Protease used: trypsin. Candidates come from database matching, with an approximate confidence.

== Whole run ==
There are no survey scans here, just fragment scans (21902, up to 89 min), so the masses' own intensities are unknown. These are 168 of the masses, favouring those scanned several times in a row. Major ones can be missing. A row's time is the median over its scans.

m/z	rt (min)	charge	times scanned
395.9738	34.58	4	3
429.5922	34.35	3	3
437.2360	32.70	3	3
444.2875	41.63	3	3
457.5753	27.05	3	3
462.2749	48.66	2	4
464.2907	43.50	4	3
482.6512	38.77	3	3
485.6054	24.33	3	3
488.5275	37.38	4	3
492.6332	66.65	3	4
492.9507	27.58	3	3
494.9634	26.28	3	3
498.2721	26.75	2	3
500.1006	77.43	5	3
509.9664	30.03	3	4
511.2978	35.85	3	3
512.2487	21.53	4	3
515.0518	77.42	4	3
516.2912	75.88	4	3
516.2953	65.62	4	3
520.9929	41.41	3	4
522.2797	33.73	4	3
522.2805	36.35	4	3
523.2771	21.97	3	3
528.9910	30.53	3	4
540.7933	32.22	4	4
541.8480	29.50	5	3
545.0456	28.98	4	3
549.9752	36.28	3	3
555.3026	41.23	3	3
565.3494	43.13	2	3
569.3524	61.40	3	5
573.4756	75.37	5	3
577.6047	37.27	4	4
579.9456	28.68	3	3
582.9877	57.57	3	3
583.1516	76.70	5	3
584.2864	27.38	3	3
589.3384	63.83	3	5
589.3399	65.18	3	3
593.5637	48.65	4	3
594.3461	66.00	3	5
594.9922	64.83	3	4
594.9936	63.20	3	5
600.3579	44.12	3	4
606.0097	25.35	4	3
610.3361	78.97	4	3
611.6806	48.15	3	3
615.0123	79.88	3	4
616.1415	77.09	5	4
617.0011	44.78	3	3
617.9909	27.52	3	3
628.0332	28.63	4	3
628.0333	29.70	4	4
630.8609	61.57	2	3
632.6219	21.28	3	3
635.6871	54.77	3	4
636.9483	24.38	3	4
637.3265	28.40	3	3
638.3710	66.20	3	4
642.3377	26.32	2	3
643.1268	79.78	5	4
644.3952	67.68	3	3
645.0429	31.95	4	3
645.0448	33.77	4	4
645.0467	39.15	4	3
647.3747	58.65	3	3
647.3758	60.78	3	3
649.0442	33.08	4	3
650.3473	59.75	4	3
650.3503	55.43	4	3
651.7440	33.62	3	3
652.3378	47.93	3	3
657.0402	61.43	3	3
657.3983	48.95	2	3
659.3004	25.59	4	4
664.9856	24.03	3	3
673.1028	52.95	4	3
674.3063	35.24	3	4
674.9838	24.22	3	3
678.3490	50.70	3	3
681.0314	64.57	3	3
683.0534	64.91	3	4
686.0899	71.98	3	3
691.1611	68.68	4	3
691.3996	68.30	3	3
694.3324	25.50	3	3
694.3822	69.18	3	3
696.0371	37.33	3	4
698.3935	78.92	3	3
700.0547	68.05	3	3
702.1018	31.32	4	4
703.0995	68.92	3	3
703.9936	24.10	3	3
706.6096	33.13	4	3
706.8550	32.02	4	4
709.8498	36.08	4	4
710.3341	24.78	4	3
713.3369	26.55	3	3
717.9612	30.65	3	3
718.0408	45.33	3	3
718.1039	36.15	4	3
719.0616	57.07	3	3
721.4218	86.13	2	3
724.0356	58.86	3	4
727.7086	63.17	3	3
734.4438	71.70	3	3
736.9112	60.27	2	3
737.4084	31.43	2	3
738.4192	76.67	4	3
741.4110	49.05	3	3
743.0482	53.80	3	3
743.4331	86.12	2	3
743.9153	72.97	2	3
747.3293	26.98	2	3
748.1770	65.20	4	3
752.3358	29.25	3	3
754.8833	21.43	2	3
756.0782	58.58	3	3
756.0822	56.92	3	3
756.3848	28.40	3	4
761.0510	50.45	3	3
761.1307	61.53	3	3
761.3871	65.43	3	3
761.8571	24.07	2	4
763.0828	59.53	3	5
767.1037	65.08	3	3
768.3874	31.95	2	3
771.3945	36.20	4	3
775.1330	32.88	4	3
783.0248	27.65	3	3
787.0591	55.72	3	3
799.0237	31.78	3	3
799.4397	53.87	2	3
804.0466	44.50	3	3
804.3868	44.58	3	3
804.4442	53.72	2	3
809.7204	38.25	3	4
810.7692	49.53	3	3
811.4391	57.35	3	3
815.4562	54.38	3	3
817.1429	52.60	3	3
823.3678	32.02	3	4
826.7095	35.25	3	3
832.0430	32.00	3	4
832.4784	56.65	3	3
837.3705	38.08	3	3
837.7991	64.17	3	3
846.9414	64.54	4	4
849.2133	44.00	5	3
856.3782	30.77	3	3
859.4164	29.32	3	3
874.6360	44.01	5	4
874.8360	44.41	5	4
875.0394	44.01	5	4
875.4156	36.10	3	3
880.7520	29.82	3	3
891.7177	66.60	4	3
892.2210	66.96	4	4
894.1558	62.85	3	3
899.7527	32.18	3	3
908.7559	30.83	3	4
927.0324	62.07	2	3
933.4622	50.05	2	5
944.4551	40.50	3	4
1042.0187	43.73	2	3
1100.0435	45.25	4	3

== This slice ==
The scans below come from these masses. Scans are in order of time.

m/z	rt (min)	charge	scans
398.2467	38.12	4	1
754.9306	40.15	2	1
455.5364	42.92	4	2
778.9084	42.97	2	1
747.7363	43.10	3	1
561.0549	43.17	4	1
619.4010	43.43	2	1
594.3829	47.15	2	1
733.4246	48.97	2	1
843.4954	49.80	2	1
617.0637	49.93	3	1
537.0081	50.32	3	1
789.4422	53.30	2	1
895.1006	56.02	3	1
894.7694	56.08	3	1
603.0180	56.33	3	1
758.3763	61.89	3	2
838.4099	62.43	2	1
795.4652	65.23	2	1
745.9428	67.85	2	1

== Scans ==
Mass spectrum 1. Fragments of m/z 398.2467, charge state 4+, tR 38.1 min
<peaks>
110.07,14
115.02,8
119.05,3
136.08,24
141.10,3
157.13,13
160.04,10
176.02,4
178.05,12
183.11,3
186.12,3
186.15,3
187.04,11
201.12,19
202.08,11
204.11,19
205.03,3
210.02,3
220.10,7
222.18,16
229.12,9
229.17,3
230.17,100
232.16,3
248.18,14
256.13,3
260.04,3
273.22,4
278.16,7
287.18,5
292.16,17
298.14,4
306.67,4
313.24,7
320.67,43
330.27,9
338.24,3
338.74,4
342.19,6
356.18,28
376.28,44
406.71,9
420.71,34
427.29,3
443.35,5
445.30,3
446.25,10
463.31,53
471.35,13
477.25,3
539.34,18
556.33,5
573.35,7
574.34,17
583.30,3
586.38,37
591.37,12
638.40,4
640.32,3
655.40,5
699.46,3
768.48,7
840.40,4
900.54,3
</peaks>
ID: K[TMT6plex]LDLSNVQSK[TMT6plex]
Confidence: 0.95
Fragment ions: y1 = 376.28 | y2 = 463.31 | y2^2+ = 232.16 | y3 = 591.37 | b2 = 471.35 | b3 = 586.38 | b4 = 699.46 | b6 = 900.54 | y2-H2O = 445.30 | y3-H2O = 573.35 | y3-NH3 = 574.34 | y3-H2O^2+ = 287.18 | b5-H2O = 768.48 | a1 = 330.27 | a2 = 443.35 | cleaved tag = 230.17

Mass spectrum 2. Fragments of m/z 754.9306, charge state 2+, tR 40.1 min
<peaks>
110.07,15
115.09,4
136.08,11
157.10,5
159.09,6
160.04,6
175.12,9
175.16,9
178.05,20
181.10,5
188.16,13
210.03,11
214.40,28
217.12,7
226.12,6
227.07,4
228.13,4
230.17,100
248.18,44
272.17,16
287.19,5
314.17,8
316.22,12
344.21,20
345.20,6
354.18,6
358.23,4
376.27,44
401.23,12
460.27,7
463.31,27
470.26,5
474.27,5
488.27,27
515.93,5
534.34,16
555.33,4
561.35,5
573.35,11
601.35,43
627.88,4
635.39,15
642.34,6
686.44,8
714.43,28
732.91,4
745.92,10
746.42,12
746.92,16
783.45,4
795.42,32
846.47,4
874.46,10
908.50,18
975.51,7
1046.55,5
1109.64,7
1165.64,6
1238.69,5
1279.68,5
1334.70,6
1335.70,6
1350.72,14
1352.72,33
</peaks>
ID: [TMT6plex]-NGSLIC[Carbamidomethyl]TASK[TMT6plex]
Confidence: 0.99
Fragment ions: y1 = 376.27 | y2 = 463.31 | y3 = 534.34 | y4 = 635.39 | y5 = 795.42 | y6 = 908.50 | y9 = 1165.64 | b1 = 344.21 | b2 = 401.23 | b3 = 488.27 | b4 = 601.35 | b5 = 714.43 | b6 = 874.46 | b7 = 975.51 | b8 = 1046.55 | b3-H2O = 470.26 | a1 = 316.22 | a3 = 460.27 | a4 = 573.35 | a5 = 686.44 | a6 = 846.47 | p-H2O^2+ = 745.92 | p-NH3^2+ = 746.42 | cleaved tag = 230.17 | p-NH3^2+ isotope = 746.92

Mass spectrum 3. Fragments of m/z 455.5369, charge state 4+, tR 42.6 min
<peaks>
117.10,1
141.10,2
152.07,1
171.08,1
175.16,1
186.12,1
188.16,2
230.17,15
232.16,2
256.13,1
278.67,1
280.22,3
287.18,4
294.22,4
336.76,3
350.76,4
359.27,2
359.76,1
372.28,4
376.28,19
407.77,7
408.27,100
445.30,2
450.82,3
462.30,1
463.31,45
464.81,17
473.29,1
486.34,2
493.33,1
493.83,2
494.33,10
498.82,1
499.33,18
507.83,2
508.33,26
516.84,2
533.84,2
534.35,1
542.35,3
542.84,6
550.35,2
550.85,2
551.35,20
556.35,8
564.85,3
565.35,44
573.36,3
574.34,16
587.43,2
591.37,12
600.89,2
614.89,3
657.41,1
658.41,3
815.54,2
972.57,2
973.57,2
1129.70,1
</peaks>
Relative to scan 1, the neutral mass is about 229.16 Da heavier. Recurring here: that scan's y1, y2, y2^2+ and y3. Moved by the same mass: scan 1's b3 to 815.54, b6 to 1129.70.
ID: [TMT6plex]-K[TMT6plex]LDLSNVQSK[TMT6plex]
Confidence: 0.99
Fragment ions: y1 = 376.28 | y2 = 463.31 | y2^2+ = 232.16 | y3 = 591.37 | b1 = 587.43 | b1^2+ = 294.22 | b2^2+ = 350.76 | b3 = 815.54 | b3^2+ = 408.27 | b4^2+ = 464.81 | b5^2+ = 508.33 | b6 = 1129.70 | b6^2+ = 565.35 | b7^2+ = 614.89 | y2-H2O = 445.30 | y3-H2O = 573.36 | y3-NH3 = 574.34 | y3-H2O^2+ = 287.18 | b5-H2O^2+ = 499.33 | b6-H2O^2+ = 556.35 | cleaved tag = 230.17

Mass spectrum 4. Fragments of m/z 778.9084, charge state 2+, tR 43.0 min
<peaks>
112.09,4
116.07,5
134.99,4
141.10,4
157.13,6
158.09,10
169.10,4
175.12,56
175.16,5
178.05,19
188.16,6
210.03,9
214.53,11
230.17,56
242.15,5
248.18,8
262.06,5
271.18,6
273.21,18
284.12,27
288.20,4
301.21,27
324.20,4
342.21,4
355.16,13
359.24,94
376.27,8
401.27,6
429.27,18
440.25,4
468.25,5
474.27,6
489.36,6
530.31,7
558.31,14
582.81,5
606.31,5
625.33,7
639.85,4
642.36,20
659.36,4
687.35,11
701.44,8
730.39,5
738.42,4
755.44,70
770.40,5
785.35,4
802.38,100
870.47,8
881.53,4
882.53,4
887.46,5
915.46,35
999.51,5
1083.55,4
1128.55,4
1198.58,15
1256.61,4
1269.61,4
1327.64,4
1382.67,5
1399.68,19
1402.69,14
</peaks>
ID: [TMT6plex]-AQEEDLPADALR
Confidence: 0.99
Fragment ions: y1 = 175.12 | y2 = 288.20 | y3 = 359.24 | y4 = 474.27 | y6 = 642.36 | y7 = 755.44 | y8 = 870.47 | y9 = 999.51 | y10 = 1128.55 | y11 = 1256.61 | b1 = 301.21 | b2 = 429.27 | b3 = 558.31 | b4 = 687.35 | b5 = 802.38 | b6 = 915.46 | b8 = 1083.55 | b9 = 1198.58 | b10 = 1269.61 | y1-NH3 = 158.09 | y2-NH3 = 271.18 | y3-NH3 = 342.21 | y6-NH3 = 625.33 | y7-NH3 = 738.42 | b5-NH3 = 785.35 | a1 = 273.21 | a2 = 401.27 | a3 = 530.31 | a4 = 659.36 | a6 = 887.46 | p-NH3^2+ = 770.40 | internal PA-CO = 141.10 | internal PA = 169.10 | internal PAD = 284.12 | internal PADA = 355.16 | internal PADAL = 468.25 | immonium R-NH3 = 112.09 | cleaved tag = 230.17

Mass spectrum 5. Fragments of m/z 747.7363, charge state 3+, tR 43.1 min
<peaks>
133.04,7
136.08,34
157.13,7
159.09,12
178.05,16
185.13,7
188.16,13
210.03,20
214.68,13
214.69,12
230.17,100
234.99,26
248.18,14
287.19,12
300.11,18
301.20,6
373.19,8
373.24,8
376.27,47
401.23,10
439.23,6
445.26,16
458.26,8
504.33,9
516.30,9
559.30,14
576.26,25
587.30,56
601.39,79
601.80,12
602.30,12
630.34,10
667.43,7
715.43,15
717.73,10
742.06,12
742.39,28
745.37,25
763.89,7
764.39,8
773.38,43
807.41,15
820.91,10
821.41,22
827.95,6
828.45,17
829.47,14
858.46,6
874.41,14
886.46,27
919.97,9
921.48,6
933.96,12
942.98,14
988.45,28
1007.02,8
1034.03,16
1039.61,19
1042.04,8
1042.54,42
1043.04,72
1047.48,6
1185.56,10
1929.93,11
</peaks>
ID: [TMT6plex]-GNGEWIC[Carbamidomethyl]RPLNNPQK[TMT6plex]
Confidence: 0.99
Fragment ions: y1 = 376.27 | y2 = 504.33 | y3 = 601.39 | y3^2+ = 301.20 | y4 = 715.43 | y5 = 829.47 | y7 = 1039.61 | y11^2+ = 827.95 | b1 = 287.19 | b2 = 401.23 | b3 = 458.26 | b4 = 587.30 | b5 = 773.38 | b6 = 886.46 | b8^2+ = 601.80 | b11^2+ = 763.89 | b12^2+ = 820.91 | b8-NH3 = 1185.56 | a2 = 373.24 | a4 = 559.30 | a6 = 858.46 | p-NH3^3+ = 742.06 | internal PLNN = 439.23 | immonium C(cam) = 133.04 | immonium W = 159.09 | cleaved tag = 230.17 | b8^2+ isotope = 602.30 | p-NH3^3+ isotope = 742.39 | b11^2+ isotope = 764.39

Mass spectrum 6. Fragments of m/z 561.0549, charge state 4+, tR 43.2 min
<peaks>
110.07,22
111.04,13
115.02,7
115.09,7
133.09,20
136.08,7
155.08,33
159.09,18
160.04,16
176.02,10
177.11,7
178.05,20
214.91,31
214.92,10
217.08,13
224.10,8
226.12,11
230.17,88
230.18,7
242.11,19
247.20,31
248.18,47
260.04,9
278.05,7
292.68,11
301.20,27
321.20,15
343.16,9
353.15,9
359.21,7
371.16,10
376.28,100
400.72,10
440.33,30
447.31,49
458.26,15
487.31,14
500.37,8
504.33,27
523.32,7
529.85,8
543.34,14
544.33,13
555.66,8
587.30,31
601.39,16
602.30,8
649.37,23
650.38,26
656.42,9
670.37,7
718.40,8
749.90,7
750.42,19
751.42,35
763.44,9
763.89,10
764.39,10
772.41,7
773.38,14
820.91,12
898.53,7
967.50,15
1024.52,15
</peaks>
The same neutral mass as scan 5, in a different charge state and at about the same time. Recurring here: scan 5's b4, b5, b11^2+, b12^2+, y1, y2, y3 and y3^2+.
ID: [TMT6plex]-GNGEWIC[Carbamidomethyl]RPLNNPQK[TMT6plex]
Confidence: 0.99
Fragment ions: y1 = 376.28 | y2 = 504.33 | y3 = 601.39 | y3^2+ = 301.20 | b3 = 458.26 | b4 = 587.30 | b5 = 773.38 | b11^2+ = 763.89 | b12^2+ = 820.91 | y2-NH3 = 487.31 | y3-NH3^2+ = 292.68 | immonium W = 159.09 | cleaved tag = 230.17 | b11^2+ isotope = 764.39

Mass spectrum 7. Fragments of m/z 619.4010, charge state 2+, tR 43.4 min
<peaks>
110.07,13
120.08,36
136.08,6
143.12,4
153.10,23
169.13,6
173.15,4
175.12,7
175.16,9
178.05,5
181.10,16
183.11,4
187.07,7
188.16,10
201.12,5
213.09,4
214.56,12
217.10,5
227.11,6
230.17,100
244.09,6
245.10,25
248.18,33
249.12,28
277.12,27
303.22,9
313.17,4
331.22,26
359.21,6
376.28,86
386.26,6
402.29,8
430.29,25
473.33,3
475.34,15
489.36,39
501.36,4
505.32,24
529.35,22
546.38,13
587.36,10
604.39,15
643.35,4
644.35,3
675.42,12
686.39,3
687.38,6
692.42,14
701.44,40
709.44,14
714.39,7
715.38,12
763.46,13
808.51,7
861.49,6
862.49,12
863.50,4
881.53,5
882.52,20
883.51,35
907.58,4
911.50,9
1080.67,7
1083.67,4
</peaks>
ID: [TMT6plex]-TVVYAVK[TMT6plex]
Confidence: 0.99
Fragment ions: y1 = 376.28 | y2 = 475.34 | y3 = 546.38 | y4 = 709.44 | y5 = 808.51 | y6 = 907.58 | b1 = 331.22 | b2 = 430.29 | b3 = 529.35 | b4 = 692.42 | b5 = 763.46 | a1 = 303.22 | a2 = 402.29 | a3 = 501.36 | immonium Y = 136.08 | cleaved tag = 230.17

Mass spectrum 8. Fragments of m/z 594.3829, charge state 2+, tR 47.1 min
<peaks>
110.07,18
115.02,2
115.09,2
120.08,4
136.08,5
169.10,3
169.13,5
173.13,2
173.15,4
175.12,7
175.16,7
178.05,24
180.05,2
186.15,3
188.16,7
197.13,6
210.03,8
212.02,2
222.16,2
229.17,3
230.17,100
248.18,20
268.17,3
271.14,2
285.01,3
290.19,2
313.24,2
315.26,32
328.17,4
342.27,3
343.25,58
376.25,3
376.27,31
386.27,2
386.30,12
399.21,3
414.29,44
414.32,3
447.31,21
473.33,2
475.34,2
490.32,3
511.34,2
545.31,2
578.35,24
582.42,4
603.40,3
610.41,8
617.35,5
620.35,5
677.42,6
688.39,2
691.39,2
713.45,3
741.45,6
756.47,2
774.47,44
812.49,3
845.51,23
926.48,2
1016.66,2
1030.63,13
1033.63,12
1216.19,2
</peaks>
ID: [TMT6plex]-LAPVMAK[TMT6plex]
Confidence: 0.99
Fragment ions: y1 = 376.27 | y2 = 447.31 | y3 = 578.35 | y4 = 677.42 | y5 = 774.47 | y6 = 845.51 | b1 = 343.25 | b2 = 414.29 | b3 = 511.34 | b4 = 610.41 | b5 = 741.45 | b6 = 812.49 | a1 = 315.26 | a2 = 386.30 | a4 = 582.42 | internal AP = 169.10 | internal PV-CO = 169.13 | internal PV = 197.13 | internal APV = 268.17 | internal PVM = 328.17 | internal APVM = 399.21 | cleaved tag = 230.17

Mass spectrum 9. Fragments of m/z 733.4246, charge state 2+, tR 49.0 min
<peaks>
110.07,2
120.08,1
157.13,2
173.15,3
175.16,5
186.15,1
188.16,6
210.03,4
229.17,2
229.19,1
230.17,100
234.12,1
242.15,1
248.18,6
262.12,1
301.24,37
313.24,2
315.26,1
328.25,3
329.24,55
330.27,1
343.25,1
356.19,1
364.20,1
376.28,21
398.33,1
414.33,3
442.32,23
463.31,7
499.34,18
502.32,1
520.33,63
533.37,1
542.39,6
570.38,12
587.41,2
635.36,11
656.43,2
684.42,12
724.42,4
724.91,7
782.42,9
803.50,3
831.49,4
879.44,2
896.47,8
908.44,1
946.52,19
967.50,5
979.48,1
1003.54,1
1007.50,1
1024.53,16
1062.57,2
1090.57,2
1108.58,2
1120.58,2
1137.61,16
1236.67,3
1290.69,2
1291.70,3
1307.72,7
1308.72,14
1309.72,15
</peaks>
ID: [TMT6plex]-VLGANFDGSK[TMT6plex]
Confidence: 0.99
Fragment ions: y1 = 376.28 | y2 = 463.31 | y3 = 520.33 | y4 = 635.36 | y5 = 782.42 | y6 = 896.47 | y7 = 967.50 | y8 = 1024.53 | y9 = 1137.61 | b1 = 329.24 | b2 = 442.32 | b3 = 499.34 | b4 = 570.38 | b5 = 684.42 | b6 = 831.49 | b7 = 946.52 | b8 = 1003.54 | b9 = 1090.57 | y3-H2O = 502.32 | y6-NH3 = 879.44 | y8-NH3 = 1007.50 | y9-NH3 = 1120.58 | a1 = 301.24 | a2 = 414.33 | a4 = 542.39 | a5 = 656.43 | a6 = 803.50 | a9 = 1062.57 | p-H2O^2+ = 724.42 | p-NH3^2+ = 724.91 | internal NF-CO = 234.12 | internal LGA = 242.15 | internal NF = 262.12 | internal LGAN = 356.19 | immonium F = 120.08 | cleaved tag = 230.17

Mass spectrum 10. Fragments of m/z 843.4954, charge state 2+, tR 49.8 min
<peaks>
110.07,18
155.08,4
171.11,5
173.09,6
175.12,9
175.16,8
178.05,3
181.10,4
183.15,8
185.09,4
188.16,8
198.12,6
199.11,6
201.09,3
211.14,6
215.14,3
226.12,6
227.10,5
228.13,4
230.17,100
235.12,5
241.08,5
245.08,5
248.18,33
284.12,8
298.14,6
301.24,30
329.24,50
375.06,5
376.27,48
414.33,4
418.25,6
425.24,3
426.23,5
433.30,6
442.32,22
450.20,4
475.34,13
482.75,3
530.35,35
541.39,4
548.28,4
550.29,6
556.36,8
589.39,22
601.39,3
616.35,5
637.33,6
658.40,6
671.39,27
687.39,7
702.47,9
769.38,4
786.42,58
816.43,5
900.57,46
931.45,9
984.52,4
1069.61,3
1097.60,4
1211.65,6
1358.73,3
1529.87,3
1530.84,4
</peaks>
ID: [TMT6plex]-VLNDDPTLNVK[TMT6plex]
Confidence: 0.99
Fragment ions: y1 = 376.27 | y2 = 475.34 | y3 = 589.39 | y4 = 702.47 | y6 = 900.57 | b1 = 329.24 | b2 = 442.32 | b3 = 556.36 | b4 = 671.39 | b5 = 786.42 | b7 = 984.52 | b8 = 1097.60 | b9 = 1211.65 | b5-NH3 = 769.38 | a1 = 301.24 | a2 = 414.33 | a8 = 1069.61 | internal PT-CO = 171.11 | internal PT-H2O = 181.10 | internal PT = 199.11 | internal TL = 215.14 | internal LN = 228.13 | internal PTLN = 426.23 | cleaved tag = 230.17

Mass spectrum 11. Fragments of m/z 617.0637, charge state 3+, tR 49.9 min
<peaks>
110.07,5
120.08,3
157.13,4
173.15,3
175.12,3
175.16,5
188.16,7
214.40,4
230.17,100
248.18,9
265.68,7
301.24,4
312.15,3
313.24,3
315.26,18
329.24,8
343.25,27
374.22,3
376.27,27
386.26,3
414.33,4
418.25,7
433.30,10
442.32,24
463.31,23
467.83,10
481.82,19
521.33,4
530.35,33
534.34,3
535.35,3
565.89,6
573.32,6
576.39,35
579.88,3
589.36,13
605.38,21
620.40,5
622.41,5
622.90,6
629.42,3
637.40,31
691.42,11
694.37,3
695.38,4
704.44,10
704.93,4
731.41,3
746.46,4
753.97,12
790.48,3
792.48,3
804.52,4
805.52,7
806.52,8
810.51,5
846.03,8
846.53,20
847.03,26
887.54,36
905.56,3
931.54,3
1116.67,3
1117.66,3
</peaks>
ID: [TMT6plex]-IVYK[TMT6plex]PVDLSK[TMT6plex]
Confidence: 0.99
Fragment ions: y1 = 376.27 | y2 = 463.31 | y3 = 576.39 | y4 = 691.42 | y5 = 790.48 | y6 = 887.54 | y7^2+ = 622.90 | y9^2+ = 753.97 | b1 = 343.25 | b2 = 442.32 | b3 = 605.38 | b4^2+ = 481.82 | b5^2+ = 530.35 | b6^2+ = 579.88 | b7^2+ = 637.40 | a1 = 315.26 | a2 = 414.33 | internal PVD = 312.15 | internal YK[TMT6plex] = 521.33 | internal VYK[TMT6plex] = 620.40 | cleaved tag = 230.17

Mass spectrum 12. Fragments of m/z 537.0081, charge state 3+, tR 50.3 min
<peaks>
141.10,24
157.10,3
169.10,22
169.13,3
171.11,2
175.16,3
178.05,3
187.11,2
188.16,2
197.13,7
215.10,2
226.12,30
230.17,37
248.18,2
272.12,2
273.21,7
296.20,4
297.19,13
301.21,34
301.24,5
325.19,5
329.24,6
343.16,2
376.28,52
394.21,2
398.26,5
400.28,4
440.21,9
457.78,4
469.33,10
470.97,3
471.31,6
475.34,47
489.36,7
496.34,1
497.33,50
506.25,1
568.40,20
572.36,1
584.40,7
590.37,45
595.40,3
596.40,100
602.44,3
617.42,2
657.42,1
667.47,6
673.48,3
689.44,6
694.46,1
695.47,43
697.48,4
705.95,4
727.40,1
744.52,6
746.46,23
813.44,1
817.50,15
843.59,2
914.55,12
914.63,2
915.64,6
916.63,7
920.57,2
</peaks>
ID: [TMT6plex]-APVVVPAGVDVK[TMT6plex]
Confidence: 0.99
Fragment ions: y1 = 376.28 | y2 = 475.34 | y3 = 590.37 | y4 = 689.44 | y5 = 746.46 | y6 = 817.50 | y7 = 914.55 | y7^2+ = 457.78 | b1 = 301.21 | b2 = 398.26 | b3 = 497.33 | b4 = 596.40 | b5 = 695.47 | b8 = 920.57 | y3-H2O = 572.36 | a1 = 273.21 | a3 = 469.33 | a4 = 568.40 | a5 = 667.47 | internal PA-CO = 141.10 | internal GV = 157.10 | internal PA = 169.10 | internal PV-CO = 169.13 | internal VD-CO = 187.11 | internal PV = 197.13 | internal VD = 215.10 | internal PAG = 226.12 | internal GVD = 272.12 | internal PVV = 296.20 | internal VPAG = 325.19 | internal AGVD = 343.16 | internal PAGVD = 440.21 | cleaved tag = 230.17

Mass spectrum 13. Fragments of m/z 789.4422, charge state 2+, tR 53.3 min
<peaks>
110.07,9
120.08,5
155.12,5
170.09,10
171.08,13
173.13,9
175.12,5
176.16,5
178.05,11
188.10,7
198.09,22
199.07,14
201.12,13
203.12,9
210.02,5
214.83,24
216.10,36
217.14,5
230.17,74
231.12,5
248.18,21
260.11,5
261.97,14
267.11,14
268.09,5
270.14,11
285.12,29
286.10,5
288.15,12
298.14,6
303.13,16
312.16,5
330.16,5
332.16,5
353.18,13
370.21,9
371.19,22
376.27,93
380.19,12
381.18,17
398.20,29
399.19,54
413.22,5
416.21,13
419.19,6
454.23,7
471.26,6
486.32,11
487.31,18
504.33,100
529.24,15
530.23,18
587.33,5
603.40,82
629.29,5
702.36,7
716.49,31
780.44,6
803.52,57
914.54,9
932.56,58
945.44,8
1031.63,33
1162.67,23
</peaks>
ID: QSSLMVESLVQK[TMT6plex]
Confidence: 0.99
Fragment ions: y1 = 376.27 | y2 = 504.33 | y3 = 603.40 | y4 = 716.49 | y5 = 803.52 | y6 = 932.56 | y7 = 1031.63 | y8 = 1162.67 | b2 = 216.10 | b3 = 303.13 | b4 = 416.21 | y2-H2O = 486.32 | y2-NH3 = 487.31 | y6-H2O = 914.54 | b2-H2O = 198.09 | b2-NH3 = 199.07 | b3-H2O = 285.12 | b3-NH3 = 286.10 | b4-H2O = 398.20 | b4-NH3 = 399.19 | b5-H2O = 529.24 | b5-NH3 = 530.23 | b6-NH3 = 629.29 | a2 = 188.10 | p-H2O^2+ = 780.44 | internal SL-CO = 173.13 | internal SL = 201.12 | internal MV-CO = 203.12 | internal MV = 231.12 | internal SSL-H2O = 270.14 | internal SSL = 288.15 | internal ESL-H2O = 312.16 | internal ESL = 330.16 | internal SLM = 332.16 | internal SSLM = 419.19 | cleaved tag = 230.17

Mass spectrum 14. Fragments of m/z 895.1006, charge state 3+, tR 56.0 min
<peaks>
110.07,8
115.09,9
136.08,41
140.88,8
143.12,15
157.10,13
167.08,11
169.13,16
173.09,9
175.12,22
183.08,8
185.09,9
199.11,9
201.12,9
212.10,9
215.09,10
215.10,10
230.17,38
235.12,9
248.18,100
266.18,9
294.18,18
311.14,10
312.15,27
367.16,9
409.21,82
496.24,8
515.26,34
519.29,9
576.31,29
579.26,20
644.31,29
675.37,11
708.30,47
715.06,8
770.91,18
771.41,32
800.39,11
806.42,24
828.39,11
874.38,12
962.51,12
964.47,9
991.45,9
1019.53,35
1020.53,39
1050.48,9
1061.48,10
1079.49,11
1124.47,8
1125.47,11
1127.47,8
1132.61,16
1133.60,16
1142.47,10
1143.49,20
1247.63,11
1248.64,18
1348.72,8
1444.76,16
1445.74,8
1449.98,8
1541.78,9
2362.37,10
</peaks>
ID: [TMT6plex]-M[Oxidation]SDEPSYSPPVDIGGVMVGGTVSR picked at isotope +1
Confidence: 0.99
Fragment ions: y1 = 175.12 | y5 = 519.29 | y6 = 576.31 | y7 = 675.37 | y8 = 806.42 | y10 = 962.51 | y11 = 1019.53 | y12 = 1132.61 | y13 = 1247.63 | y16^2+ = 770.91 | b3 = 579.26 | b4 = 708.30 | b8 = 1142.47 | b3-CH4SO = 515.26 | b4-CH4SO = 644.31 | b6-CH4SO = 828.39 | b6-H2O = 874.38 | b7-CH4SO = 991.45 | b8-H2O = 1124.47 | internal PPV = 294.18 | internal PVD = 312.15 | internal PPVD = 409.21 | immonium Y = 136.08 | cleaved tag = 230.17 | y16^2+ isotope = 771.41 | y11 isotope = 1020.53 | b8-H2O isotope = 1125.47 | b8 isotope = 1143.49 | y13 isotope = 1248.64

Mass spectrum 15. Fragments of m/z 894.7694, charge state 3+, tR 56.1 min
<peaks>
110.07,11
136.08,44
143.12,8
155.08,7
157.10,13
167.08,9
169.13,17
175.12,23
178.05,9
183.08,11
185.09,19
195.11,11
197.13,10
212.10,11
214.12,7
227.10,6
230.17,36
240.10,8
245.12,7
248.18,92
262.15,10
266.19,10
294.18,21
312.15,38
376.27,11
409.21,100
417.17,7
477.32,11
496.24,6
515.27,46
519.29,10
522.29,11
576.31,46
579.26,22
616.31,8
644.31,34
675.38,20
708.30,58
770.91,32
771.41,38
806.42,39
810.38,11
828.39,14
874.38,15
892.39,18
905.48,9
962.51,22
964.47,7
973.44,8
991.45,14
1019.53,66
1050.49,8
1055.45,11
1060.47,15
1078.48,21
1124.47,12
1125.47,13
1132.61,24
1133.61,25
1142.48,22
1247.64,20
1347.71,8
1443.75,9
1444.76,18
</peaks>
ID: [TMT6plex]-M[Oxidation]SDEPSYSPPVDIGGVMVGGTVSR
Confidence: 0.99
Fragment ions: y1 = 175.12 | y2 = 262.15 | y5 = 519.29 | y6 = 576.31 | y7 = 675.38 | y8 = 806.42 | y9 = 905.48 | y10 = 962.51 | y11 = 1019.53 | y12 = 1132.61 | y13 = 1247.64 | y15 = 1443.75 | y16^2+ = 770.91 | b3 = 579.26 | b4 = 708.30 | b6 = 892.39 | b7 = 1055.45 | b8 = 1142.48 | y2-NH3 = 245.12 | b3-CH4SO = 515.27 | b4-CH4SO = 644.31 | b6-CH4SO = 828.39 | b6-H2O = 874.38 | b7-CH4SO = 991.45 | b8-CH4SO = 1078.48 | b8-H2O = 1124.47 | internal GV = 157.10 | internal PS-H2O = 167.08 | internal PV-CO = 169.13 | internal PS = 185.09 | internal PP = 195.11 | internal PV = 197.13 | internal GGV = 214.12 | internal EP = 227.10 | internal PPV = 294.18 | internal PVD = 312.15 | internal PPVD = 409.21 | internal PPVDI = 522.29 | immonium Y = 136.08 | cleaved tag = 230.17 | y16^2+ isotope = 771.41 | b8-H2O isotope = 1125.47 | y12 isotope = 1133.61

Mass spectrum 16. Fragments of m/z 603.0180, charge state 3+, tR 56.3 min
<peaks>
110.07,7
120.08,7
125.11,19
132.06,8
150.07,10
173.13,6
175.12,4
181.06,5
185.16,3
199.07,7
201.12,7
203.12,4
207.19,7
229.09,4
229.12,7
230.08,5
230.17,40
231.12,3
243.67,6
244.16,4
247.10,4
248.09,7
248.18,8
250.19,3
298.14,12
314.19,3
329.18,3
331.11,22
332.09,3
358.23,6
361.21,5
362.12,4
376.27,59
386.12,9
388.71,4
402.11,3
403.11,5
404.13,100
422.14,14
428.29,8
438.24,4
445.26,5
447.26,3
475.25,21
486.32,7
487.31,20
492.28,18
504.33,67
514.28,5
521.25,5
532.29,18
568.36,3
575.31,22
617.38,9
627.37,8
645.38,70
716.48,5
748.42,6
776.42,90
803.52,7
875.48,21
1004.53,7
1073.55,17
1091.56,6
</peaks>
Against scan 13, the neutral mass is about 229.16 Da heavier. The peaks in common include that scan's y1, y2, y4 and y5. Shifted by that mass: that scan's b2 to 445.26, b3 to 532.29, b4 to 645.38.
ID: [TMT6plex]-QSSLMVESLVQK[TMT6plex]
Confidence: 0.99
Fragment ions: y1 = 376.27 | y2 = 504.33 | y4 = 716.48 | y5 = 803.52 | b1 = 358.23 | b2 = 445.26 | b3 = 532.29 | b4 = 645.38 | b5 = 776.42 | b6 = 875.48 | b7 = 1004.53 | b8 = 1091.56 | y2-H2O = 486.32 | y2-NH3 = 487.31 | y2-NH3^2+ = 244.16 | b3-H2O = 514.28 | b4-H2O = 627.37 | b8-H2O = 1073.55 | a4 = 617.38 | a5 = 748.42 | internal SL-CO = 173.13 | internal SL = 201.12 | internal MV-CO = 203.12 | internal VE = 229.12 | internal MV = 231.12 | cleaved tag = 230.17

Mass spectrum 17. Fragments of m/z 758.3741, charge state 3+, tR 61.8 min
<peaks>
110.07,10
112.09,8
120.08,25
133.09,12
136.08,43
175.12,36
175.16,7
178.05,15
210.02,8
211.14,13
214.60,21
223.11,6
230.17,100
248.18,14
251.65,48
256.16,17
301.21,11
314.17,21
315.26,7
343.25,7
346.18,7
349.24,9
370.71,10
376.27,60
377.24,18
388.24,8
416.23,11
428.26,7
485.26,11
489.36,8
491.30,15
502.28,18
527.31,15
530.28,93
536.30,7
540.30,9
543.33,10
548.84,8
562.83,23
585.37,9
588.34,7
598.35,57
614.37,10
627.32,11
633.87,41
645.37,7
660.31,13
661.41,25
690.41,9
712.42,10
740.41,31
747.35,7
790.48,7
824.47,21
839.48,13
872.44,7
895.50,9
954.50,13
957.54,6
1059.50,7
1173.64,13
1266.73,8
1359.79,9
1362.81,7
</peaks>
ID: [TMT6plex]-GENPLVDSYSAFFDNGRR
Confidence: 0.99
Fragment ions: y1 = 175.12 | y3 = 388.24 | y4 = 502.28 | y4^2+ = 251.65 | y11^2+ = 660.31 | b2 = 416.23 | b3 = 530.28 | b4 = 627.32 | b5 = 740.41 | b6 = 839.48 | b7 = 954.50 | y4-NH3 = 485.26 | y6-NH3 = 747.35 | a5 = 712.42 | immonium R-NH3 = 112.09 | immonium F = 120.08 | immonium Y = 136.08 | cleaved tag = 230.17

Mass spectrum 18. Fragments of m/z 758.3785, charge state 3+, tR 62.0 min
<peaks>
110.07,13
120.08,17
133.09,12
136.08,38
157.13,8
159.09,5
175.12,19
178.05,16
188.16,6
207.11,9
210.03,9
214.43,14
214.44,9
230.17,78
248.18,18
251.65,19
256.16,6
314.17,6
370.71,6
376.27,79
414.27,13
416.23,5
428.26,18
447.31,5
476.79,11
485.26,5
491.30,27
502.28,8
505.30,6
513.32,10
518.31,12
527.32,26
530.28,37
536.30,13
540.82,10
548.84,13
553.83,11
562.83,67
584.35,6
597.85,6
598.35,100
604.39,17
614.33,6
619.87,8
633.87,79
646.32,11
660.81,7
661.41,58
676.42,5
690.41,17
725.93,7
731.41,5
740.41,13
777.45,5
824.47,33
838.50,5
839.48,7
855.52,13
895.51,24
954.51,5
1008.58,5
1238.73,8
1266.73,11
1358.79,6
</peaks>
The same precursor as scan 17 and at about the same time. Shared peaks include scan 17's b2, b3, b5, b6, b7, y1, y4 and y4^2+.
ID: [TMT6plex]-GENPLVDSYSAFFDNGRR
Confidence: 0.90
Fragment ions: y1 = 175.12 | y4 = 502.28 | y4^2+ = 251.65 | b2 = 416.23 | b3 = 530.28 | b5 = 740.41 | b6 = 839.48 | b7 = 954.51 | y4-NH3 = 485.26 | immonium F = 120.08 | immonium Y = 136.08 | cleaved tag = 230.17
Likely interfering peptide: [TMT6plex]-RIINEPTAAALAYGLDK[TMT6plex], charge 3, m/z 758.78; its peaks: y1 = 376.27 | y2 = 491.30 | y3 = 604.39 | y4 = 661.41 | y5 = 824.47 | b5 = 855.52 | y6 = 895.51 | y7 = 1008.58 | b10 = 1266.73

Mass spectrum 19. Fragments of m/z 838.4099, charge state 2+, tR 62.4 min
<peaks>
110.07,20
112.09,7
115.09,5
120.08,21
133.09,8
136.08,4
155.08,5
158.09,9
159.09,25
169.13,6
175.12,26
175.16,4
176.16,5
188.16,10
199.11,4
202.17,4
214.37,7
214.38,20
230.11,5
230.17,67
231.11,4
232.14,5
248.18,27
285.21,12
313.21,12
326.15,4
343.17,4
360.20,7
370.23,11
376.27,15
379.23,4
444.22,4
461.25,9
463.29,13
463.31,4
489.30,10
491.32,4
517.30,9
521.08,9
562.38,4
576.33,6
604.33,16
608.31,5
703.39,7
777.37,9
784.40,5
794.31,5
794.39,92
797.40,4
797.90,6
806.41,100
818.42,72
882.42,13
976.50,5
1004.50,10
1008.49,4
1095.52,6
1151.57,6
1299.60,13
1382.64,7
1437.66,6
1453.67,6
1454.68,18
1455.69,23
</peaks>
ID: [TMT6plex]-M[Oxidation]GFSVDWFTQGR
Confidence: 0.99
Fragment ions: y1 = 175.12 | y2 = 232.14 | y3 = 360.20 | y4 = 461.25 | y5 = 608.31 | y6 = 794.39 | y8 = 1008.49 | y9 = 1095.52 | y11 = 1299.60 | b6 = 882.42 | y1-NH3 = 158.09 | y3-NH3 = 343.17 | y4-NH3 = 444.22 | y6-NH3 = 777.37 | b2-CH4SO = 370.23 | b3-CH4SO = 517.30 | b4-CH4SO = 604.33 | b5-CH4SO = 703.39 | b6-CH4SO = 818.42 | b7-CH4SO = 1004.50 | b8-CH4SO = 1151.57 | p-CH4SO^2+ = 806.41 | immonium R-NH3 = 112.09 | immonium F = 120.08 | immonium W = 159.09 | cleaved tag = 230.17

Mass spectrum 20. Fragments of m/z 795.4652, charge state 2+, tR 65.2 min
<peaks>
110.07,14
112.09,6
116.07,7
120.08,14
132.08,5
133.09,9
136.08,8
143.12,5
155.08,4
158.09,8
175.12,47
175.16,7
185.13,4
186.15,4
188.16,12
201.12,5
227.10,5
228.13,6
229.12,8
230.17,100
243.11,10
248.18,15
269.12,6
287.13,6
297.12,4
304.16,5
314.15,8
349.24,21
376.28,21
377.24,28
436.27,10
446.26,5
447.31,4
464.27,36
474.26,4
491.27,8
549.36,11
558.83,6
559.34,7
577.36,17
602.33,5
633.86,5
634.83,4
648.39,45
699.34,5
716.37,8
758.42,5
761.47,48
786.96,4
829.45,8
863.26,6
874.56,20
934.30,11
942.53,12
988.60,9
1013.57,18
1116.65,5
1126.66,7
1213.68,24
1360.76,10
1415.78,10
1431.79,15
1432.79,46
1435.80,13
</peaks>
ID: [TMT6plex]-FSIALLNQAVER
Confidence: 0.99
Fragment ions: y1 = 175.12 | y2 = 304.16 | y4 = 474.26 | y5 = 602.33 | y6 = 716.37 | y7 = 829.45 | y8 = 942.53 | y9 = 1013.57 | y10 = 1126.66 | y11 = 1213.68 | b1 = 377.24 | b2 = 464.27 | b3 = 577.36 | b4 = 648.39 | b5 = 761.47 | b6 = 874.56 | b7 = 988.60 | b8 = 1116.65 | y1-NH3 = 158.09 | y2-NH3 = 287.13 | y6-NH3 = 699.34 | b2-H2O = 446.26 | b3-H2O = 559.34 | a1 = 349.24 | a2 = 436.27 | a3 = 549.36 | p-NH3^2+ = 786.96 | internal IA = 185.13 | internal SI = 201.12 | internal LN = 228.13 | internal VE = 229.12 | internal NQ = 243.11 | internal NQA = 314.15 | immonium R-NH3 = 112.09 | immonium F = 120.08 | cleaved tag = 230.17

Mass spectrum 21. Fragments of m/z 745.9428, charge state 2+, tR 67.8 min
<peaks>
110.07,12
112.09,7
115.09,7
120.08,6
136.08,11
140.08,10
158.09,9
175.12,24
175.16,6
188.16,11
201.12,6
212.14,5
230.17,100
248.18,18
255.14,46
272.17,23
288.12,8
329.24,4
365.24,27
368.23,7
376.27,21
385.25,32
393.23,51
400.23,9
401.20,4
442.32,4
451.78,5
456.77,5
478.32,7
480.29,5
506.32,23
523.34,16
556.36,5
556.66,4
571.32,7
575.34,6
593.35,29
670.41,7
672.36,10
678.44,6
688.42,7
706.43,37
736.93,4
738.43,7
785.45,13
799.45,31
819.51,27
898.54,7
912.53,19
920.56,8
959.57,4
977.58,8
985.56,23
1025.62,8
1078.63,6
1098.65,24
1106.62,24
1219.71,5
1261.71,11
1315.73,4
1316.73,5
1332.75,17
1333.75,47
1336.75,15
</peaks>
ID: [TMT6plex]-YLSLLTGELPR
Confidence: 0.99
Fragment ions: y1 = 175.12 | y2 = 272.17 | y3 = 385.25 | y5 = 571.32 | y6 = 672.36 | y7 = 785.45 | y9 = 985.56 | y10 = 1098.65 | b1 = 393.23 | b2 = 506.32 | b3 = 593.35 | b4 = 706.43 | b5 = 819.51 | b6 = 920.56 | b7 = 977.58 | b8 = 1106.62 | b9 = 1219.71 | y1-NH3 = 158.09 | y2-NH3 = 255.14 | y3-NH3 = 368.23 | b3-H2O = 575.34 | b4-H2O = 688.42 | b7-H2O = 959.57 | a1 = 365.24 | a2 = 478.32 | a4 = 678.44 | a8 = 1078.63 | p-H2O^2+ = 736.93 | internal LS = 201.12 | internal TGE = 288.12 | internal LTGE = 401.20 | immonium R-NH3 = 112.09 | immonium Y = 136.08 | cleaved tag = 230.17
Likely interfering peptide: [TMT6plex]-VLNNEIILVTC[Carbamidomethyl]GSAFK[TMT6plex], charge 3, m/z 746.10; its peaks: y1 = 376.27 | b2 = 442.32 | y2 = 523.34 | b3 = 556.36 | b4 = 670.41 | y5 = 738.43 | b5 = 799.45 | b6 = 912.53 | b7 = 1025.62

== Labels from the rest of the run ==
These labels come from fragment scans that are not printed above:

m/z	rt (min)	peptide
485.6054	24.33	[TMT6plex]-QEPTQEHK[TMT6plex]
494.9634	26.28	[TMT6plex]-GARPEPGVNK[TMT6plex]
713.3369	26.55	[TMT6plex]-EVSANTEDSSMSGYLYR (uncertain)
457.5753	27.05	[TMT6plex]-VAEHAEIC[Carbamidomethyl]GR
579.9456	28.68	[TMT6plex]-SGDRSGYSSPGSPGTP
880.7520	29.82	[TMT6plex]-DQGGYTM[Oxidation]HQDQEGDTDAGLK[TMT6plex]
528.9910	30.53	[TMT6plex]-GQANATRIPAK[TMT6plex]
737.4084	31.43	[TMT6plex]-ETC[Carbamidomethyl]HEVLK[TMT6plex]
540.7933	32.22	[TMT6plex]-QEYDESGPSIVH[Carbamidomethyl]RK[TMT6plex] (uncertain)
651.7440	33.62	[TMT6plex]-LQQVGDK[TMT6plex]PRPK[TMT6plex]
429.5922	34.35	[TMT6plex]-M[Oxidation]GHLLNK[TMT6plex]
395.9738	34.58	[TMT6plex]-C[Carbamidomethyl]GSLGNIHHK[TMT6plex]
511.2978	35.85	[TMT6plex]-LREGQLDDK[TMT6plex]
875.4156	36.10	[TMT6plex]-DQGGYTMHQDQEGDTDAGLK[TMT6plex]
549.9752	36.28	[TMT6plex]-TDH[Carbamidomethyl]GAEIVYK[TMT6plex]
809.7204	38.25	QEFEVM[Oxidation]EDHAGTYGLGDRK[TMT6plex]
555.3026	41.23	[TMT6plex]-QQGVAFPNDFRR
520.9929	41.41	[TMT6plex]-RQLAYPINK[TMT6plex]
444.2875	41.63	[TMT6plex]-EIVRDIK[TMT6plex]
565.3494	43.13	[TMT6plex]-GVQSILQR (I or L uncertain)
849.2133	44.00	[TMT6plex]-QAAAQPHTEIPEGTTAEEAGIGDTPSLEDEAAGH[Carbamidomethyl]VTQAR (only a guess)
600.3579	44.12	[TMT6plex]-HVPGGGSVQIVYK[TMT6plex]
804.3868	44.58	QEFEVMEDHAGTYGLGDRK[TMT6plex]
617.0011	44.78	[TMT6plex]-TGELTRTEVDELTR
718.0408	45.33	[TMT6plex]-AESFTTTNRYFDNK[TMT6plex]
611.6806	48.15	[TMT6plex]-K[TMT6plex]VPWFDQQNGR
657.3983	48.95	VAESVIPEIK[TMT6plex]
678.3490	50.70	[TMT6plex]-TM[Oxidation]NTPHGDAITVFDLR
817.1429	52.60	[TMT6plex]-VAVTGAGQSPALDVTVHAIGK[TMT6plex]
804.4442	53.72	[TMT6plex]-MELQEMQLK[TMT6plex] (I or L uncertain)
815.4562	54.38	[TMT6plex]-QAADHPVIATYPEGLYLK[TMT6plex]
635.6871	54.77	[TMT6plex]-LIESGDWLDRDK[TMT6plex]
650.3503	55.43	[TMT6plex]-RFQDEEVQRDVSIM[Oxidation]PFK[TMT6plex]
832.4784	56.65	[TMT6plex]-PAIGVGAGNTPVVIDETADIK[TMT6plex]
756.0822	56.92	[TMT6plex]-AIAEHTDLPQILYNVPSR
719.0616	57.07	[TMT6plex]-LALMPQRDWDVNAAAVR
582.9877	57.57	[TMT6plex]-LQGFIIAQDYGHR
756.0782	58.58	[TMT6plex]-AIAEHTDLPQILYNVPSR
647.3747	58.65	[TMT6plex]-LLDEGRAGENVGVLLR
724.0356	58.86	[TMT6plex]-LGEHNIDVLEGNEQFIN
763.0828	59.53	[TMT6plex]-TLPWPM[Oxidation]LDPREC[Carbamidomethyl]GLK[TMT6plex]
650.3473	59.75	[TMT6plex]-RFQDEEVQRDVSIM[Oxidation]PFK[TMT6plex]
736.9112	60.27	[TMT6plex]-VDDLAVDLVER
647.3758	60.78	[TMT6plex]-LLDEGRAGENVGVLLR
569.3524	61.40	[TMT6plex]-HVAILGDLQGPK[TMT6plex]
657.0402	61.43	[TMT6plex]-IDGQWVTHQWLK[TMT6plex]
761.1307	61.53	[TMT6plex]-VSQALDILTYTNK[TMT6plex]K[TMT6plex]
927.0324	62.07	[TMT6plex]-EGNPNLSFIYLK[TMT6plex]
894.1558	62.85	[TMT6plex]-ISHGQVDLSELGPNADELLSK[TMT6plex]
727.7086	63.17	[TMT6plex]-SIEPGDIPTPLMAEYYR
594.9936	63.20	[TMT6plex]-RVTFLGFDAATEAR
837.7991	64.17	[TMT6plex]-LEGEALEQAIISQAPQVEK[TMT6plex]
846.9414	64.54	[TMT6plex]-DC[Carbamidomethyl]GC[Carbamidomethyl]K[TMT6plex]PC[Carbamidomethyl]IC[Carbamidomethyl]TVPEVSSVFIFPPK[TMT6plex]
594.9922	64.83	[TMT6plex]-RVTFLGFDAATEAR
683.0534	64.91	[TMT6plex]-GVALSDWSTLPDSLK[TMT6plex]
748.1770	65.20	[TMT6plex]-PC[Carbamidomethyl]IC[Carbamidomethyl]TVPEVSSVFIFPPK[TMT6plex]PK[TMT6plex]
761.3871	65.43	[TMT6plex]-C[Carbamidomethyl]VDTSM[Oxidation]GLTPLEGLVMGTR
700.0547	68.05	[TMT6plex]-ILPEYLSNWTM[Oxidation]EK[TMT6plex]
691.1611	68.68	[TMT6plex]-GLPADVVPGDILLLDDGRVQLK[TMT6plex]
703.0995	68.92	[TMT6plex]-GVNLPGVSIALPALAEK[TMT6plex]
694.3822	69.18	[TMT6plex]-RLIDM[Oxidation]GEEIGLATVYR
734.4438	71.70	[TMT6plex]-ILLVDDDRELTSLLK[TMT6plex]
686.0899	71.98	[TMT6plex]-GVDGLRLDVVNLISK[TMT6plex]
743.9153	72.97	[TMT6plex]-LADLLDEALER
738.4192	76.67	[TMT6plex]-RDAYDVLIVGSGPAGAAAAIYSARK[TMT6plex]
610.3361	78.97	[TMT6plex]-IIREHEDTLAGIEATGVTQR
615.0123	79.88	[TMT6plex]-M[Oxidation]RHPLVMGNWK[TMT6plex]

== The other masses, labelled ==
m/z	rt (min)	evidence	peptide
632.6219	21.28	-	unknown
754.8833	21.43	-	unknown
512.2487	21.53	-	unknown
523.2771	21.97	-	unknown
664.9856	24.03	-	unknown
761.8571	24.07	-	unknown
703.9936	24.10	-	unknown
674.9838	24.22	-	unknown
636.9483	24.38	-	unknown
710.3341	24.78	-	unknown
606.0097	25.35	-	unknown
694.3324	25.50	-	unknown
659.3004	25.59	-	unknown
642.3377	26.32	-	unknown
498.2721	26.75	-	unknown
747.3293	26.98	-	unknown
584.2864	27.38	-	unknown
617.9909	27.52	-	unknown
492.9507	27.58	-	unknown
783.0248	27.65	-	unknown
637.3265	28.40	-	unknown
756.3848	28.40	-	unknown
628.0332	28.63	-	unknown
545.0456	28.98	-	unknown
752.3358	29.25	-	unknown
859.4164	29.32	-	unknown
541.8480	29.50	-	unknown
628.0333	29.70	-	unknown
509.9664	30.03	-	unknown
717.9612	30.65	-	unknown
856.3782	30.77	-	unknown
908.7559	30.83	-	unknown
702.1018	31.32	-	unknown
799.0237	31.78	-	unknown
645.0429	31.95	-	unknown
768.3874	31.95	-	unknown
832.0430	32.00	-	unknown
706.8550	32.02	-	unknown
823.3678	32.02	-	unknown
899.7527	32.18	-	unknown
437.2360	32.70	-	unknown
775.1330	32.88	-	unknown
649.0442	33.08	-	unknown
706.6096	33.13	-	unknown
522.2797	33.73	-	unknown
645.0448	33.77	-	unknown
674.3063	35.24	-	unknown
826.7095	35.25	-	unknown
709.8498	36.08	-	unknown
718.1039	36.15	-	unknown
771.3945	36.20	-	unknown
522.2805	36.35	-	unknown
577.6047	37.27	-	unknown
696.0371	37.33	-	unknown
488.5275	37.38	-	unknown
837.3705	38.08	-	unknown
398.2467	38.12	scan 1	K[TMT6plex]LDLSNVQSK[TMT6plex]
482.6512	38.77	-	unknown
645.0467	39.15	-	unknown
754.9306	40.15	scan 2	[TMT6plex]-NGSLIC[Carbamidomethyl]TASK[TMT6plex]
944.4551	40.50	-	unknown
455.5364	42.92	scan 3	[TMT6plex]-K[TMT6plex]LDLSNVQSK[TMT6plex]
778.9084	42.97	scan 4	[TMT6plex]-AQEEDLPADALR
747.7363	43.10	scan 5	[TMT6plex]-GNGEWIC[Carbamidomethyl]RPLNNPQK[TMT6plex]
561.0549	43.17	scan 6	[TMT6plex]-GNGEWIC[Carbamidomethyl]RPLNNPQK[TMT6plex]
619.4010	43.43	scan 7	[TMT6plex]-TVVYAVK[TMT6plex]
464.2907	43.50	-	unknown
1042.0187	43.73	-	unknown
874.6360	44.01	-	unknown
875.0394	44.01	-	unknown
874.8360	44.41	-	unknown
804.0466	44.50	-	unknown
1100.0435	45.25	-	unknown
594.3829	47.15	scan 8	[TMT6plex]-LAPVMAK[TMT6plex]
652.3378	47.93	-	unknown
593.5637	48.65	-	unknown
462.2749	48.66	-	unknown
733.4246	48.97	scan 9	[TMT6plex]-VLGANFDGSK[TMT6plex]
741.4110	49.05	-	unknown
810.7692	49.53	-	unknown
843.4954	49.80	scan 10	[TMT6plex]-VLNDDPTLNVK[TMT6plex]
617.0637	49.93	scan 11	[TMT6plex]-IVYK[TMT6plex]PVDLSK[TMT6plex]
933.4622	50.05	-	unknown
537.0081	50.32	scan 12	[TMT6plex]-APVVVPAGVDVK[TMT6plex]
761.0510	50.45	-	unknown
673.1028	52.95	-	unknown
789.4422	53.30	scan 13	QSSLMVESLVQK[TMT6plex]
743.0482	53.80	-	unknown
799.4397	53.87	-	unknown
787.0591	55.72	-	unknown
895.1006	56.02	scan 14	[TMT6plex]-M[Oxidation]SDEPSYSPPVDIGGVMVGGTVSR picked at isotope +1
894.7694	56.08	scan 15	[TMT6plex]-M[Oxidation]SDEPSYSPPVDIGGVMVGGTVSR
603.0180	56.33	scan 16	[TMT6plex]-QSSLMVESLVQK[TMT6plex]
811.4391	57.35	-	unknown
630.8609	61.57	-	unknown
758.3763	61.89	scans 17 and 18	[TMT6plex]-GENPLVDSYSAFFDNGRR
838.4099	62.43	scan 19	[TMT6plex]-M[Oxidation]GFSVDWFTQGR
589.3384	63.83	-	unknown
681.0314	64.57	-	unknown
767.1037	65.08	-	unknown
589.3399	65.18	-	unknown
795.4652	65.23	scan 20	[TMT6plex]-FSIALLNQAVER
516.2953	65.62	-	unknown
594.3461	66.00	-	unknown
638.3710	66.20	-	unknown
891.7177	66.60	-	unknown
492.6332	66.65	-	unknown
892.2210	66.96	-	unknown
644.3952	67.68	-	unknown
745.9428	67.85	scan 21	[TMT6plex]-YLSLLTGELPR
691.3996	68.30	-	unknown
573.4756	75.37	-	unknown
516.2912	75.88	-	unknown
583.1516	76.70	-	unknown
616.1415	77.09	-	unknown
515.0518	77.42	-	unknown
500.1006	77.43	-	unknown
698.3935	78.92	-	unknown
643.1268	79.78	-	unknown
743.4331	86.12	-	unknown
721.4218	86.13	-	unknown